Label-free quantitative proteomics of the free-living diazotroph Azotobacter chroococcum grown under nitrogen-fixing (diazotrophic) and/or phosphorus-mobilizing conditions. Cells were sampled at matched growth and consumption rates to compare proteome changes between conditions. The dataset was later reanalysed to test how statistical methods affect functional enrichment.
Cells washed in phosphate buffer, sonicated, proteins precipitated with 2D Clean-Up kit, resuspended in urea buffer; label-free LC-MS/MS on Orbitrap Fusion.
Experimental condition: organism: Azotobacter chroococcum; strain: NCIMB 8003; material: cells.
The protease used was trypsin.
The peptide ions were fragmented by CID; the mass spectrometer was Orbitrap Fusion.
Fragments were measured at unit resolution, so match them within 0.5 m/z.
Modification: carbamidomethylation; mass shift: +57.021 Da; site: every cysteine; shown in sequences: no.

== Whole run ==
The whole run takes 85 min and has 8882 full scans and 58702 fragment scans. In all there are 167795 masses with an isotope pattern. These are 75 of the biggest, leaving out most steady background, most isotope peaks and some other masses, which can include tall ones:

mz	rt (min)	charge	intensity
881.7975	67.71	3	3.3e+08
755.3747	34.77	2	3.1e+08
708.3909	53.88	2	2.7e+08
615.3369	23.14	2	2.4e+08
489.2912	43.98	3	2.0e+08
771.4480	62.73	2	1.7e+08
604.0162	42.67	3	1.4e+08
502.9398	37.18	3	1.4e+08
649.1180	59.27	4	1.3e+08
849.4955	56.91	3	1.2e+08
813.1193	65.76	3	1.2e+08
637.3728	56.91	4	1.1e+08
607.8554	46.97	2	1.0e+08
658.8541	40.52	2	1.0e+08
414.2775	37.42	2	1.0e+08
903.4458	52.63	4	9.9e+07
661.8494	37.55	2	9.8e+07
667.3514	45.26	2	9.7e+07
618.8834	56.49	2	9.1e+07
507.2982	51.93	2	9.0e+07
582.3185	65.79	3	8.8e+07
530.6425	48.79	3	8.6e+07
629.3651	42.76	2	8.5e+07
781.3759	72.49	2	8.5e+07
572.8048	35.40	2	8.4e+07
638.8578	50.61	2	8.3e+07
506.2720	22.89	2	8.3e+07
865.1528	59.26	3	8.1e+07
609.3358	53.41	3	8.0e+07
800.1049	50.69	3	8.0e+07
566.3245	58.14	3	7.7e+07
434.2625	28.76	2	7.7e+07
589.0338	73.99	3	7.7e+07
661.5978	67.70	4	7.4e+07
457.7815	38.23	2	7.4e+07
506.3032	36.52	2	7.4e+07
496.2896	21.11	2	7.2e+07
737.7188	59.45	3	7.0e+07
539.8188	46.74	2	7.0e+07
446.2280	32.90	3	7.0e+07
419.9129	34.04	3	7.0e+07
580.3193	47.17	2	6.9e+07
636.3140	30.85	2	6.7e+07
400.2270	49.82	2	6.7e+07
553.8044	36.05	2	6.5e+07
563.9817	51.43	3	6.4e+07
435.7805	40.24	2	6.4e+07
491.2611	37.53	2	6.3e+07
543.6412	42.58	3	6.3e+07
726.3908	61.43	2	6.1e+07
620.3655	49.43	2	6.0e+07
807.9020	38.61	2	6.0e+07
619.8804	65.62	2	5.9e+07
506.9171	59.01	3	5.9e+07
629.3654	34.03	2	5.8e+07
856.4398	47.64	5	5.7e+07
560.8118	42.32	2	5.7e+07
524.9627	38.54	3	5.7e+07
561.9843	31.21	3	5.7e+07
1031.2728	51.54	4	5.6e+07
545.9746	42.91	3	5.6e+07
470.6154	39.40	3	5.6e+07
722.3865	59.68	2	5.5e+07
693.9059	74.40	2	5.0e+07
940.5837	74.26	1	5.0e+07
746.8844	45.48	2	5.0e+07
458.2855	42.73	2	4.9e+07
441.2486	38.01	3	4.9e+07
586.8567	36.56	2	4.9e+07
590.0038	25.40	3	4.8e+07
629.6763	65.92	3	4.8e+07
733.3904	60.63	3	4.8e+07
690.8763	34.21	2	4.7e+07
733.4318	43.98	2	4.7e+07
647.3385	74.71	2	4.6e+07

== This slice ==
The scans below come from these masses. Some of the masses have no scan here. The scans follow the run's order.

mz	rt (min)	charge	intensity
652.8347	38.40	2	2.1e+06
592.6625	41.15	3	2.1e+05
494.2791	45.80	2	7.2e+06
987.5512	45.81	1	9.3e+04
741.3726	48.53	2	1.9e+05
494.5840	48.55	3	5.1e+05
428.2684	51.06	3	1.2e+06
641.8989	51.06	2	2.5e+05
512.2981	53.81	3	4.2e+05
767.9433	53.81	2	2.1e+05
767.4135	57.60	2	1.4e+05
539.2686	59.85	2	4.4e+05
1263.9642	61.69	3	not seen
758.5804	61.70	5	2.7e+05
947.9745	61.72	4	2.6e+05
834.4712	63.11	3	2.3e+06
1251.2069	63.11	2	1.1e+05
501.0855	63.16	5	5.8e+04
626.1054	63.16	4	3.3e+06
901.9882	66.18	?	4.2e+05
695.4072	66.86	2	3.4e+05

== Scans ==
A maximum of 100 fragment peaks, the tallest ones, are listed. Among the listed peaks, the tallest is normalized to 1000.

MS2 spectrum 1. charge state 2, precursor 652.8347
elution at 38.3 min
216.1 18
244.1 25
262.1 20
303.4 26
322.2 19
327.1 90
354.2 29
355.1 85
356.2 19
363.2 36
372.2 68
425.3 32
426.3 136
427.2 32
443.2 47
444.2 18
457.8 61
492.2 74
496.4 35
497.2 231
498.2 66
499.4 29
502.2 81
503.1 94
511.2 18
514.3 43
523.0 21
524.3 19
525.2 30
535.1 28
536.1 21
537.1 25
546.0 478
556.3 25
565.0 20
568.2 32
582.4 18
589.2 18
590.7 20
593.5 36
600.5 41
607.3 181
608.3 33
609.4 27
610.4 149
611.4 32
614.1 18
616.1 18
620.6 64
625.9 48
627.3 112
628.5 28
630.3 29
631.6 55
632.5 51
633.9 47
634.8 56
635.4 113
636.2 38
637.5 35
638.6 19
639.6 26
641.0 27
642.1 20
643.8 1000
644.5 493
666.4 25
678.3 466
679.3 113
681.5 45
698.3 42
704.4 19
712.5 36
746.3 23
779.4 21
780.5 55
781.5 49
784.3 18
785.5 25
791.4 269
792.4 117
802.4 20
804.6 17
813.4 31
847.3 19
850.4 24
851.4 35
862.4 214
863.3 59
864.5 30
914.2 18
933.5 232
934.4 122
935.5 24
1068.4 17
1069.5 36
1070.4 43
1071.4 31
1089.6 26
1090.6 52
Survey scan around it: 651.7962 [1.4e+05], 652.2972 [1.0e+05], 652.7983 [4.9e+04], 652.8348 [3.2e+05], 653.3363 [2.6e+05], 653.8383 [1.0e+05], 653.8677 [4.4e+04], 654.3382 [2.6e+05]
Fragment annotation: 262.1 y2; 363.2 y3; 492.2 y4; 607.3 y5; 678.3 y6; 791.4 y7; 862.4 y8; 933.5 y9; 1089.6 y11; 372.2 b4; 443.2 b5; 514.3 b6; 627.3 b7; 698.3 b8; 813.4 b9; 244.1 y2-H2O; 354.2 b4-H2O; 355.1 b4-NH3; 426.3 b5-NH3; 497.2 b6-NH3; 610.4 b7-NH3; 643.8 precursor-H2O²⁺; 356.2 b4-NH3 M+1; 427.2 b5-NH3 M+1; 444.2 b5 M+1; 498.2 b6-NH3 M+1; 608.3 y5 M+1; 611.4 b7-NH3 M+1; 628.5 b7 M+1; 679.3 y6 M+1; 792.4 y7 M+1; 863.3 y8 M+1; 934.4 y9 M+1
Top hit: QSGVAAIADETSR
ID confidence: very high

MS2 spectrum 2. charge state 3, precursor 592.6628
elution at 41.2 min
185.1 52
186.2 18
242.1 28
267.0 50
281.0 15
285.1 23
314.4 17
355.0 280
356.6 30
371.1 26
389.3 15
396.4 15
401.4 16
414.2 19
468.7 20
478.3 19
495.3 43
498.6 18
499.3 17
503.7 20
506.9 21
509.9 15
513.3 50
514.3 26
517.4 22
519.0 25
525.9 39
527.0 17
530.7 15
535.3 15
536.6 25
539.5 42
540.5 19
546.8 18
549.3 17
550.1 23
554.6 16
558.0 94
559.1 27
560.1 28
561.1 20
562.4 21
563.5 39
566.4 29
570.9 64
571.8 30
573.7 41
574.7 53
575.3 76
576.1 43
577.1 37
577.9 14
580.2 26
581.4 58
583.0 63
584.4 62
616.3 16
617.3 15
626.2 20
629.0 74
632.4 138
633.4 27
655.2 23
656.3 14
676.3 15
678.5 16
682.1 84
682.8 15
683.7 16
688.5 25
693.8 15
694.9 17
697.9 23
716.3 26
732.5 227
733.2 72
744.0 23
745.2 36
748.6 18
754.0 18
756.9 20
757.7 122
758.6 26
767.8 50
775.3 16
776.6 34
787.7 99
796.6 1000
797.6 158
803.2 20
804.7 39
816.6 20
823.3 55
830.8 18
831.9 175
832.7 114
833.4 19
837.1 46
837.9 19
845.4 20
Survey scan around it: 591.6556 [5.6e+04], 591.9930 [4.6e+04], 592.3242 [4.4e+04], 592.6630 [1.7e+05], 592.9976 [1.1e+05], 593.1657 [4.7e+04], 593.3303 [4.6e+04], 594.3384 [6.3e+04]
Fragment annotation: 632.4 y12²⁺; 682.1 y13²⁺; 732.5 y14²⁺; 796.6 y16²⁺; 831.9 y17²⁺; 185.1 b2; 242.1 b3; 513.3 b6; 787.7 y16-H2O²⁺; 757.7 b16-NH3²⁺
Top hit: LAGATVIATSSSDDKLAR
ID confidence: very high

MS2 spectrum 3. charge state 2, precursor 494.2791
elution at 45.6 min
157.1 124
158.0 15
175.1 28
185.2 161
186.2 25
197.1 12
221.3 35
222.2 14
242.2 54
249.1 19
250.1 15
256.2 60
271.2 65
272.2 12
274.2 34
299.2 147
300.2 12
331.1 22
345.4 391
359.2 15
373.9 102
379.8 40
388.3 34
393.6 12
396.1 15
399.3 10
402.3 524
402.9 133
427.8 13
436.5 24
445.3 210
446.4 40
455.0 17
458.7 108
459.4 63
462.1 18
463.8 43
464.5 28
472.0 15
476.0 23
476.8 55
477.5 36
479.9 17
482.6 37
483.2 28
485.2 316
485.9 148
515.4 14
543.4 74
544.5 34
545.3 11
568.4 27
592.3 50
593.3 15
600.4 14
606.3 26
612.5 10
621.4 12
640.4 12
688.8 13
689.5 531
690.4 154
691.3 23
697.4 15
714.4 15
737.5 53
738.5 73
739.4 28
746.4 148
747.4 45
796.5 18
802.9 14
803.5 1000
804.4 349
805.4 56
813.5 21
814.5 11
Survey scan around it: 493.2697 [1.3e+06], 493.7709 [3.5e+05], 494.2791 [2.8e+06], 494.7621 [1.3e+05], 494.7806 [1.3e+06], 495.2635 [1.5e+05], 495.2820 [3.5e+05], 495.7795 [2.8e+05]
Fragment annotation: 175.1 y1; 274.2 y2; 388.3 y3; 445.3 y4; 592.3 y5; 689.5 y6; 345.4 y6²⁺; 746.4 y7; 373.9 y7²⁺; 803.5 y8; 402.3 y8²⁺; 458.7 y9²⁺; 185.2 b2; 242.2 b3; 299.2 b4; 543.4 b6; 813.5 b9; 256.2 y2-H2O; 271.2 a4; 157.1 a2 or y1-H2O; 485.2 precursor-H2O²⁺; 446.4 y4 M+1; 544.5 b6 M+1; 593.3 y5 M+1; 690.4 y6 M+1; 747.4 y7 M+1; 804.4 y8 M+1; 814.5 b9 M+1
Top hit: ALGGPFGNVR
ID confidence: very high

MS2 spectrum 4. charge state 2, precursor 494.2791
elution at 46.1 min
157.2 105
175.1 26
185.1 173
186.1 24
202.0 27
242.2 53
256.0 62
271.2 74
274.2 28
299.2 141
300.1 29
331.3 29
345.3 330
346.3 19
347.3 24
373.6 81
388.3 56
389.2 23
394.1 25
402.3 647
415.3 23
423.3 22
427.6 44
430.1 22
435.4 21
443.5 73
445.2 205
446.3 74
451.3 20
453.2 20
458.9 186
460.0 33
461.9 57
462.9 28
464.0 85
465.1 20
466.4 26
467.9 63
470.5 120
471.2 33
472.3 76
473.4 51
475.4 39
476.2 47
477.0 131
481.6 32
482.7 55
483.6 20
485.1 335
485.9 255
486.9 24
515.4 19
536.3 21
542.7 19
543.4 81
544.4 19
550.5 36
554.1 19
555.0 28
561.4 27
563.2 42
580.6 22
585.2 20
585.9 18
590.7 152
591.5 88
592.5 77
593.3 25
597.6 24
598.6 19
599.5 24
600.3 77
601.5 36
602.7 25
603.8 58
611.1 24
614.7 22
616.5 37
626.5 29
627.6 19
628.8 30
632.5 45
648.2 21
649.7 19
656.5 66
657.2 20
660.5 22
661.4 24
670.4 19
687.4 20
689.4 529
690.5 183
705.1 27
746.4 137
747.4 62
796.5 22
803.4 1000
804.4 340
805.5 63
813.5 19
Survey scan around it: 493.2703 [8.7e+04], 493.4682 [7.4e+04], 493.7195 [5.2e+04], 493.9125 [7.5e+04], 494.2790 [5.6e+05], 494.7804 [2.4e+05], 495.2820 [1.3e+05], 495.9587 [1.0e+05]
Same precursor as scan 3. The peaks in common include that scan's y4, y6, y6²⁺, y7, y7²⁺, y8, y8²⁺ and y9²⁺.
Fragment annotation: 175.1 y1; 274.2 y2; 388.3 y3; 445.2 y4; 689.4 y6; 345.3 y6²⁺; 746.4 y7; 373.6 y7²⁺; 803.4 y8; 402.3 y8²⁺; 458.9 y9²⁺; 185.1 b2; 242.2 b3; 299.2 b4; 543.4 b6; 600.3 b7; 271.2 a4; 157.2 a2 or y1-H2O; 485.1 precursor-H2O²⁺; 446.3 y4 M+1; 544.4 b6 M+1; 601.5 b7 M+1; 690.5 y6 M+1; 747.4 y7 M+1; 804.4 y8 M+1
Top hit: ALGGPFGNVR
ID confidence: very high

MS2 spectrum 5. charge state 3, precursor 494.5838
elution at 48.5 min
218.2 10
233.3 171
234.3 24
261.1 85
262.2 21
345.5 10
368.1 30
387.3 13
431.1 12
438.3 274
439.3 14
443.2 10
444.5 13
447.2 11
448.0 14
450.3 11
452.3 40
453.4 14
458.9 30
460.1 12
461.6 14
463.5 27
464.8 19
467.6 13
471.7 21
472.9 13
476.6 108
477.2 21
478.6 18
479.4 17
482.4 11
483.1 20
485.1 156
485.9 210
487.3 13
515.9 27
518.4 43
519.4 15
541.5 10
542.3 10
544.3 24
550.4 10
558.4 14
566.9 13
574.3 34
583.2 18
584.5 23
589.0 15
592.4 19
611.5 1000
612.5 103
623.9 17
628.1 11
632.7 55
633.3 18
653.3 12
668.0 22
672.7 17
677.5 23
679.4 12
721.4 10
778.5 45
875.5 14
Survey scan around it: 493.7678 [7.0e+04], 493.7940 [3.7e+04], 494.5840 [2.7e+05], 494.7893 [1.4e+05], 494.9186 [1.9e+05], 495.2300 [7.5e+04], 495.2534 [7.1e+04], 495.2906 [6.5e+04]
Fragment annotation: 452.3 y4; 518.4 y9²⁺; 611.5 y11²⁺; 668.0 y12²⁺; 261.1 b2; 515.9 b9²⁺; 544.3 b10²⁺; 233.3 a2; 453.4 y4 M+1
Top hit: FIGEGKDPWGGYR
ID confidence: very high

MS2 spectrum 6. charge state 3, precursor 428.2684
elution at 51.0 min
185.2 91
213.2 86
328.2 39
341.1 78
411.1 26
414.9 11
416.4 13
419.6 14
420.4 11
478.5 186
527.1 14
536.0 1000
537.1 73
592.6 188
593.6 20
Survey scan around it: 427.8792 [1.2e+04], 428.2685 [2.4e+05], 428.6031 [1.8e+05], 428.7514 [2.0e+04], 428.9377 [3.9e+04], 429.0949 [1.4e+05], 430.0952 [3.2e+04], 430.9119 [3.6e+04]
Fragment annotation: 478.5 y8²⁺; 536.0 y9²⁺; 592.6 y10²⁺; 213.2 b2; 328.2 b3; 185.2 a2
Top hit: VLDPLVLTKER
ID confidence: high

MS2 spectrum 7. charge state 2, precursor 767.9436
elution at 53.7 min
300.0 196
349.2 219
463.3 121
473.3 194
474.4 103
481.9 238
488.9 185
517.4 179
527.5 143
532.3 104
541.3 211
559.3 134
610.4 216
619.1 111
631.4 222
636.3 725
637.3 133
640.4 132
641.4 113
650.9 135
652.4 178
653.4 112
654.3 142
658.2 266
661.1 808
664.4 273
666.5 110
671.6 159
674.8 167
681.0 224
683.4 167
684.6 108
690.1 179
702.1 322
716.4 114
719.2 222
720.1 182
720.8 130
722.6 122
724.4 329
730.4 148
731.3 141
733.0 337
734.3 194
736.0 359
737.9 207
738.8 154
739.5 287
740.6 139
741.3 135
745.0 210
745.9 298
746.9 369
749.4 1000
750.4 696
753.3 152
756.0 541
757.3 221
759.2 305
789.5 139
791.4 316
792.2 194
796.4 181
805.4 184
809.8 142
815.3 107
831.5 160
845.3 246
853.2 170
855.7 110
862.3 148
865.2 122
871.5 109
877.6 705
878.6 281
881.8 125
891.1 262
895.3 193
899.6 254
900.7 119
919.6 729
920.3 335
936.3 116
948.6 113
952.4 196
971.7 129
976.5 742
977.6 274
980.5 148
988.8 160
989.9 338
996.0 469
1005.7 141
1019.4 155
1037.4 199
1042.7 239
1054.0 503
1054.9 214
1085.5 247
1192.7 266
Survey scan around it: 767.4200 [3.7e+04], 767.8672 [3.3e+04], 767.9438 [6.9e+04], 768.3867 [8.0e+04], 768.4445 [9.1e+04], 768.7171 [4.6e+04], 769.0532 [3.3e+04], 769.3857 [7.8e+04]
Fragment annotation: 473.3 y4; 636.3 y5; 749.4 y6; 877.6 y7; 976.5 y8; 488.9 y8²⁺; 661.1 y11²⁺; 559.3 b5; 658.2 b6; 899.6 b8; 541.3 b5-H2O; 759.2 precursor-H2O²⁺; 637.3 y5 M+1; 878.6 y7 M+1; 900.7 b8 M+1; 977.6 y8 M+1
Top hit: TITNEVKLYLQGR
ID confidence: very high

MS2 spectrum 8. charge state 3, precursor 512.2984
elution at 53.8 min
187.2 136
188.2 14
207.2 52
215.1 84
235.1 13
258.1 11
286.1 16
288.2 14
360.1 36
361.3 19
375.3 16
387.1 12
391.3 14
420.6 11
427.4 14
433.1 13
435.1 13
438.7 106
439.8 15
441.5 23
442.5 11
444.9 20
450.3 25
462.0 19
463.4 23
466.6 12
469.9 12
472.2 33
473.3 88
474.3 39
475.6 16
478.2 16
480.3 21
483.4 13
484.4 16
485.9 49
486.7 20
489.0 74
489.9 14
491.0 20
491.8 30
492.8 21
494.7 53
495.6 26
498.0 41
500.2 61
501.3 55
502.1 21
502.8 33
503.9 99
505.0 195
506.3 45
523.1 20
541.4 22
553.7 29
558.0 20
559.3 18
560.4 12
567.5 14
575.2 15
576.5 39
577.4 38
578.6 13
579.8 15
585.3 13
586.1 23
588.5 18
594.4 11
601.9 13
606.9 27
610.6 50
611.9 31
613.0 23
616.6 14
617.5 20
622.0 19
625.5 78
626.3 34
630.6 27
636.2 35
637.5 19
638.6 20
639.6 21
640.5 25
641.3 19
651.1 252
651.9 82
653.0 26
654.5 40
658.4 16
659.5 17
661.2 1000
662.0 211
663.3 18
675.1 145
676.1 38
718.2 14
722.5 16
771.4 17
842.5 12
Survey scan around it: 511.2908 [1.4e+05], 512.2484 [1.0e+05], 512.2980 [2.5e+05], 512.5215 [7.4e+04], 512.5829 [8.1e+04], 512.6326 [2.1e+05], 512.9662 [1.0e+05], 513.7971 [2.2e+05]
The same neutral mass as scan 7, in a different charge state and at about the same time. The peaks in common include that scan's y4, y5 and y11²⁺.
Fragment annotation: 360.1 y3; 473.3 y4; 636.2 y5; 661.2 y11²⁺; 450.3 b8²⁺; 187.2 a2; 215.1 b2 or y2-NH3
Top hit: TITNEVKLYLQGR
ID confidence: very high

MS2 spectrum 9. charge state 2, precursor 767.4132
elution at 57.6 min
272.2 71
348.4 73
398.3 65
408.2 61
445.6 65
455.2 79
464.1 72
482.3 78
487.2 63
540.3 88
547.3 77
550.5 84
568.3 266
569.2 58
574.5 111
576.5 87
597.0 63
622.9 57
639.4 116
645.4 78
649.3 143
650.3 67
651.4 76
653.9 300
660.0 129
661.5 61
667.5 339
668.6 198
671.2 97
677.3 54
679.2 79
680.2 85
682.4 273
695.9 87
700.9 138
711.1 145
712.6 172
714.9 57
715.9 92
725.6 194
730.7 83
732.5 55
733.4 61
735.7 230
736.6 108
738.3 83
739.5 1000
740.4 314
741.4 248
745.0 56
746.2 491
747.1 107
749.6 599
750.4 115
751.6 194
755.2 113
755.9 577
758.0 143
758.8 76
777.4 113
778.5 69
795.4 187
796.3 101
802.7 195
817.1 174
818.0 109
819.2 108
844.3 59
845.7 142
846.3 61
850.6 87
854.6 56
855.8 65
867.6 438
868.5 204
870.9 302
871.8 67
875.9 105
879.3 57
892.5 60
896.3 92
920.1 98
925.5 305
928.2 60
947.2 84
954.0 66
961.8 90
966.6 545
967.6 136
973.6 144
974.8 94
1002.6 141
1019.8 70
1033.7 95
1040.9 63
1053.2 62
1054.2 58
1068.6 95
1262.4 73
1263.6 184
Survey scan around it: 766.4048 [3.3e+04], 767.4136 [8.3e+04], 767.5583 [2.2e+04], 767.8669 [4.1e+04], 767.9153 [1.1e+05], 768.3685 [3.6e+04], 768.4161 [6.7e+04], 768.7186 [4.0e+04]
Fragment annotation: 272.2 y2; 482.3 y4; 739.5 y6; 867.6 y7; 966.6 y8; 653.9 y11²⁺; 682.4 y12²⁺; 711.1 y13²⁺; 568.3 b6; 667.5 b7; 795.4 b8; 892.5 b9; 649.3 b7-H2O; 777.4 b8-H2O; 540.3 a6; 639.4 a7; 569.2 b6 M+1; 650.3 b7-H2O M+1; 740.4 y6 M+1; 796.3 b8 M+1; 868.5 y7 M+1; 967.6 y8 M+1
Top hit: LGGPGWVQPCPIPR
ID confidence: very high

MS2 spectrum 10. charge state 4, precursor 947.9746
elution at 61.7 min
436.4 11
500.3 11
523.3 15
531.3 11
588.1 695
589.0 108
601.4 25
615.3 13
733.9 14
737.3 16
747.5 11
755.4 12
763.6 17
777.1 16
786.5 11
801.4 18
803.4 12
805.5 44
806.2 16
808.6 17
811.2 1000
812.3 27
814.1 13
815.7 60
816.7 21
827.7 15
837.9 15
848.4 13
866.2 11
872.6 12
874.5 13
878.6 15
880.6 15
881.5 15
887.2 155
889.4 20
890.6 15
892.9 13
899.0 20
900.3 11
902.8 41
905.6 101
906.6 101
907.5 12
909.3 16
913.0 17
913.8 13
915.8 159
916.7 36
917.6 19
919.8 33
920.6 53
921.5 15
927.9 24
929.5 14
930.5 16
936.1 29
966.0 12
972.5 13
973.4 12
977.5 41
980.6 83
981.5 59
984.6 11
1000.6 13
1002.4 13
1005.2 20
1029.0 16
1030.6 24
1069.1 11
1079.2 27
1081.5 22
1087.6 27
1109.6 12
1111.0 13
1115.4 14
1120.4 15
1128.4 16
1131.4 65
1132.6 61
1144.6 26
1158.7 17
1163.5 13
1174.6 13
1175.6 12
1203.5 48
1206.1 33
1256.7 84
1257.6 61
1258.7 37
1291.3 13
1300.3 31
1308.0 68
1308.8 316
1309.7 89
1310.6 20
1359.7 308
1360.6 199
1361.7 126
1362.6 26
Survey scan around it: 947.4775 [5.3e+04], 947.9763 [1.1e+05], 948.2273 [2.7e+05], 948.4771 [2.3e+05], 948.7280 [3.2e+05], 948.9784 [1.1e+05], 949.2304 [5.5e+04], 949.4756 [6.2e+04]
Fragment annotation: 905.6 y7; 588.1 y9²⁺; 815.7 y14²⁺; 915.8 y16²⁺; 811.2 y22³⁺; 887.2 y24³⁺; 1131.4 b10; 1359.7 b12; 980.6 b18²⁺; 1360.6 b12 M+1
Top hit: ITAQSEDDRDLDTRNGGDAEGVALDLRPWVYGQR
ID confidence: high

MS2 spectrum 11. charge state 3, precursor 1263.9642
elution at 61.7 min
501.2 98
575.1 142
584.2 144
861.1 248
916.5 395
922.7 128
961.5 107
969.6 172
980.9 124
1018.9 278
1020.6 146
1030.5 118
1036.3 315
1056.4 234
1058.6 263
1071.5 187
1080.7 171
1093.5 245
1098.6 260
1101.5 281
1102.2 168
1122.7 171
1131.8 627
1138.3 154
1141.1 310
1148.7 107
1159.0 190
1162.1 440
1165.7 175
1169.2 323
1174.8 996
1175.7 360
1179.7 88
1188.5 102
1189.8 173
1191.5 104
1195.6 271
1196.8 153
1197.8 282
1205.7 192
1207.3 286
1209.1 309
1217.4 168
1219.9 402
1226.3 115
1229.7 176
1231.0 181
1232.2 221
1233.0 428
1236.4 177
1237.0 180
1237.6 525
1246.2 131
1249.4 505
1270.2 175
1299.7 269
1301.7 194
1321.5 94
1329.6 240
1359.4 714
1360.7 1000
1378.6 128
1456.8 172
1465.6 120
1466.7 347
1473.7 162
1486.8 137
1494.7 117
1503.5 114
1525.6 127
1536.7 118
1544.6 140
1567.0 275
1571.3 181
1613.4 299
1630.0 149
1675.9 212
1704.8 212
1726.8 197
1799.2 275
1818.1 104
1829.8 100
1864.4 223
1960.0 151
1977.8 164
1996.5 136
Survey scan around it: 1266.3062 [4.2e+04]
Fragment annotation: no assignments
Top hit: no reliable match

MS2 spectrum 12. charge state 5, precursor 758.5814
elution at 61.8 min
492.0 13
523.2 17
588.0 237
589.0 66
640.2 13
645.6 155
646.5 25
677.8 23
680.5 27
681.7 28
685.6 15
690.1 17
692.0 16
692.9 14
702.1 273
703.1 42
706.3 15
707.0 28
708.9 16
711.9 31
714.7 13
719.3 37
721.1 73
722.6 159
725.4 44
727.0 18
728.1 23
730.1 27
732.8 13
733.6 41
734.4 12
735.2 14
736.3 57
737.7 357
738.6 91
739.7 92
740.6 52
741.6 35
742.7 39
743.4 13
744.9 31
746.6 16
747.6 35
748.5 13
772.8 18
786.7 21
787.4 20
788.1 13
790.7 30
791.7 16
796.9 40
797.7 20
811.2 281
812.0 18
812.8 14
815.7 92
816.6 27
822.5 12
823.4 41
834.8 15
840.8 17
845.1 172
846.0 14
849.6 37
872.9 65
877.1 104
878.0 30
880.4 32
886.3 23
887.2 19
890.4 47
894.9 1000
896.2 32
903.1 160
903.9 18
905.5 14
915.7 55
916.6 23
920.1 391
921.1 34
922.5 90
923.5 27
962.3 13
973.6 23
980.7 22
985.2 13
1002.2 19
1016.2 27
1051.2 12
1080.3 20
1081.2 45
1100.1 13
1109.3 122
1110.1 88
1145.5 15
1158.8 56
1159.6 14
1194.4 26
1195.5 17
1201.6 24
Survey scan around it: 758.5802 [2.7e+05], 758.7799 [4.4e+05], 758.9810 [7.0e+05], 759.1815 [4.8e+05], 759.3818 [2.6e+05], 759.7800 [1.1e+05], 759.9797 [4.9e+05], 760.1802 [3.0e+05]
Same neutral mass as scan 10, at another charge and at about the same time. Recurring here: scan 10's y9²⁺, y14²⁺ and y22³⁺.
Fragment annotation: 588.0 y9²⁺; 645.6 y10²⁺; 702.1 y11²⁺; 737.7 y12²⁺; 815.7 y14²⁺; 811.2 y22³⁺; 1109.3 b21²⁺; 739.7 b21³⁺
Top hit: ITAQSEDDRDLDTRNGGDAEGVALDLRPWVYGQR
ID confidence: high

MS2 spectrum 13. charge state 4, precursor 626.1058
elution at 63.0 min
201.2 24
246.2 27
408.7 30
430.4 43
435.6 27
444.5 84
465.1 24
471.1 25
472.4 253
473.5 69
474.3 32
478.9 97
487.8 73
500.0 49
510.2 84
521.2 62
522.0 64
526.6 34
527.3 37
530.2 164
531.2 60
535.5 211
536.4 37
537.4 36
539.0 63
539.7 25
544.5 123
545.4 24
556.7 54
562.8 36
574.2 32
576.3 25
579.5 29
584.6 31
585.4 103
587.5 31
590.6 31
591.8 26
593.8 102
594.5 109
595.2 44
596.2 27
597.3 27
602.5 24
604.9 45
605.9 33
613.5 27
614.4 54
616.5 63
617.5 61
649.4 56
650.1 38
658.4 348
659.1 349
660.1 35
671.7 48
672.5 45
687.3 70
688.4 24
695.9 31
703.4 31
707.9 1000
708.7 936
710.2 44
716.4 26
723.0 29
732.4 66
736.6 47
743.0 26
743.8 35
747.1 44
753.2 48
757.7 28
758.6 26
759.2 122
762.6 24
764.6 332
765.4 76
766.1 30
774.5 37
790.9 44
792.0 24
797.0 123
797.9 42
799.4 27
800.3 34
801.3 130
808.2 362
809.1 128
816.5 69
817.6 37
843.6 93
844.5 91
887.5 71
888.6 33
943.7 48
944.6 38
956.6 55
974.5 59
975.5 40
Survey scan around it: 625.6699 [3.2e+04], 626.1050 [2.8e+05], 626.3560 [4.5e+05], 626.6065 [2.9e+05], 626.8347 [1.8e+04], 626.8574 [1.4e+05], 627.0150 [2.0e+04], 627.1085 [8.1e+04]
Fragment annotation: 246.2 y2; 472.4 y4; 530.2 y9²⁺; 707.9 y12²⁺; 764.6 y13²⁺; 510.2 y13³⁺; 808.2 y14²⁺; 843.6 y15²⁺; 759.2 y20³⁺; 797.0 y21³⁺; 616.5 b5; 687.3 b6; 816.5 b7; 887.5 b8; 444.5 b8²⁺; 974.5 b9; 544.5 b10²⁺; 593.8 b11²⁺ or y10²⁺; 658.4 y11²⁺ or b12²⁺; 473.5 y4 M+1; 688.4 b6 M+1; 817.6 b7 M+1; 888.6 b8 M+1; 975.5 b9 M+1
Top hit: INKFLAEASLVEQPFVKDPEVK
ID confidence: very high

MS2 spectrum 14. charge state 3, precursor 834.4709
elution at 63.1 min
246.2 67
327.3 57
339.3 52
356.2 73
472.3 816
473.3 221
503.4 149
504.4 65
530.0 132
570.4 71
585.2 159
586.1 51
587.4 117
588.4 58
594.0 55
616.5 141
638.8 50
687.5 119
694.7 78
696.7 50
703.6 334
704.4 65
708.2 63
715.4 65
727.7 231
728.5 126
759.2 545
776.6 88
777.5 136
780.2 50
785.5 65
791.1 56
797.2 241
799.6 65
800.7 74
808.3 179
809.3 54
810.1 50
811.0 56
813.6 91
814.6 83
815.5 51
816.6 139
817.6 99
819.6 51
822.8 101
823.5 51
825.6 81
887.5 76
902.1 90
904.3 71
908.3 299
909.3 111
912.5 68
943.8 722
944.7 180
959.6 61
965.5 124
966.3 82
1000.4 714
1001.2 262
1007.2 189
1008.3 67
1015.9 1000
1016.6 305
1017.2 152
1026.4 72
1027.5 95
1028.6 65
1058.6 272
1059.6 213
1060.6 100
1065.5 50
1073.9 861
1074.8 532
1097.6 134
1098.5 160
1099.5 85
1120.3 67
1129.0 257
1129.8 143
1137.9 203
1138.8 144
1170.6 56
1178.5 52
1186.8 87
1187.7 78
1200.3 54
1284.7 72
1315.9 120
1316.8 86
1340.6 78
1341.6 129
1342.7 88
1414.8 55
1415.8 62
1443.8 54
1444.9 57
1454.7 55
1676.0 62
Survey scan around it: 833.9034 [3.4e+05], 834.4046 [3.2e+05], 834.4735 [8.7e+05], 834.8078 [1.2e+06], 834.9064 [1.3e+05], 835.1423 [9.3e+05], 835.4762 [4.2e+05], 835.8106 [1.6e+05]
Same neutral mass as scan 13, in a different charge state and at about the same time. The peaks in common include scan 13's b8, y2, y4, y9²⁺, y12²⁺, y14²⁺, y20³⁺ and y21³⁺.
Fragment annotation: 246.2 y2; 472.3 y4; 587.4 y5; 715.4 y6; 1058.6 y9; 530.0 y9²⁺; 1414.8 y12; 708.2 y12²⁺; 808.3 y14²⁺; 908.3 y16²⁺; 943.8 y17²⁺; 1000.4 y18²⁺; 1073.9 y19²⁺; 1137.9 y20²⁺; 759.2 y20³⁺; 797.2 y21³⁺; 356.2 b3; 503.4 b4; 616.5 b5; 687.5 b6; 816.6 b7; 887.5 b8; 1443.8 b13; 1015.9 b18²⁺; 1178.5 b21²⁺; 570.4 y5-NH3; 339.3 b3-NH3; 1129.0 b20²⁺ or y20-H2O²⁺; 1186.8 b11 or y10; 1315.9 y11 or b12; 473.3 y4 M+1; 504.4 b4 M+1; 588.4 y5 M+1; 1059.6 y9 M+1; 1444.9 b13 M+1
Top hit: INKFLAEASLVEQPFVKDPEVK
ID confidence: very high

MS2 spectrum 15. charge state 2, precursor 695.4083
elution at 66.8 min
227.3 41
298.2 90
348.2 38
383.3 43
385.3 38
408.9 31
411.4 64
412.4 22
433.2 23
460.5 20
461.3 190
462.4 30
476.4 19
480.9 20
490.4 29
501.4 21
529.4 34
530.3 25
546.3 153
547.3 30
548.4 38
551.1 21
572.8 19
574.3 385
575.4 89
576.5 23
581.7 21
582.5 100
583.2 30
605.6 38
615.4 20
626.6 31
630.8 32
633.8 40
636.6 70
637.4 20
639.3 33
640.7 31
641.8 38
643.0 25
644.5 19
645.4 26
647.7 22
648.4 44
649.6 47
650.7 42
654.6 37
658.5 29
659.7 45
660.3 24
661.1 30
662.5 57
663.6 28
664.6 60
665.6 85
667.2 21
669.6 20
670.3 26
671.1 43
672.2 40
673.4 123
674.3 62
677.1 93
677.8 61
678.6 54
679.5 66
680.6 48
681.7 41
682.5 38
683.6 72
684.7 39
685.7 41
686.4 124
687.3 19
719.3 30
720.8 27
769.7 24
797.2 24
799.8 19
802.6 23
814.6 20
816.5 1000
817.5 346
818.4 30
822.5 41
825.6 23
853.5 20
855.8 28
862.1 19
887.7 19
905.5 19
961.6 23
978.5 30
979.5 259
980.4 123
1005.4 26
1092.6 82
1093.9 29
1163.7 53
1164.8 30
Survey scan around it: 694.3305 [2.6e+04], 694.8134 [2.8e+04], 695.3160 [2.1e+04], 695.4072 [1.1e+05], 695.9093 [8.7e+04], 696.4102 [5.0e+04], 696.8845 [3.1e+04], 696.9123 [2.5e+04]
Fragment annotation: 385.3 y3; 548.4 y4; 662.5 y5; 816.5 y7; 979.5 y8; 1092.6 y9; 1163.7 y10; 582.5 y10²⁺; 227.3 b2; 298.2 b3; 411.4 b4; 574.3 b5; 645.4 y5-NH3; 825.6 b8-NH3; 546.3 a5; 814.6 a8; 686.4 precursor-H2O²⁺; 412.4 b4 M+1; 575.4 b5 M+1; 663.6 y5 M+1; 817.5 y7 M+1; 980.4 y8 M+1; 1164.8 y10 M+1
Top hit: LLALYPGNYPLR
ID confidence: very high

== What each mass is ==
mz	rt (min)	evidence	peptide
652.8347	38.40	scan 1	QSGVAAIADETSR
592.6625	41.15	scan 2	LAGATVIATSSSDDKLAR
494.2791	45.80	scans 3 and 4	ALGGPFGNVR
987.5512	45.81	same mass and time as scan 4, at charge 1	ALGGPFGNVR
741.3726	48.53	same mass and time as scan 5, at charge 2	FIGEGKDPWGGYR
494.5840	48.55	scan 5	FIGEGKDPWGGYR
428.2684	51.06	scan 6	VLDPLVLTKER
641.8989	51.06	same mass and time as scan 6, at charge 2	VLDPLVLTKER
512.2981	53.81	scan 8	TITNEVKLYLQGR
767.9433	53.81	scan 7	TITNEVKLYLQGR
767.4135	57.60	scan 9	LGGPGWVQPCPIPR
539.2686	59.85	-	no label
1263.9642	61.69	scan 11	no label
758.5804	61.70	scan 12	ITAQSEDDRDLDTRNGGDAEGVALDLRPWVYGQR
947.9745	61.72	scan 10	ITAQSEDDRDLDTRNGGDAEGVALDLRPWVYGQR
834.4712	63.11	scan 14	INKFLAEASLVEQPFVKDPEVK
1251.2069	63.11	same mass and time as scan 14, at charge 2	INKFLAEASLVEQPFVKDPEVK
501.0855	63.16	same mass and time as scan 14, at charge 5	INKFLAEASLVEQPFVKDPEVK
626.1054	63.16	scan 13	INKFLAEASLVEQPFVKDPEVK
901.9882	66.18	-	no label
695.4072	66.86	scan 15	LLALYPGNYPLR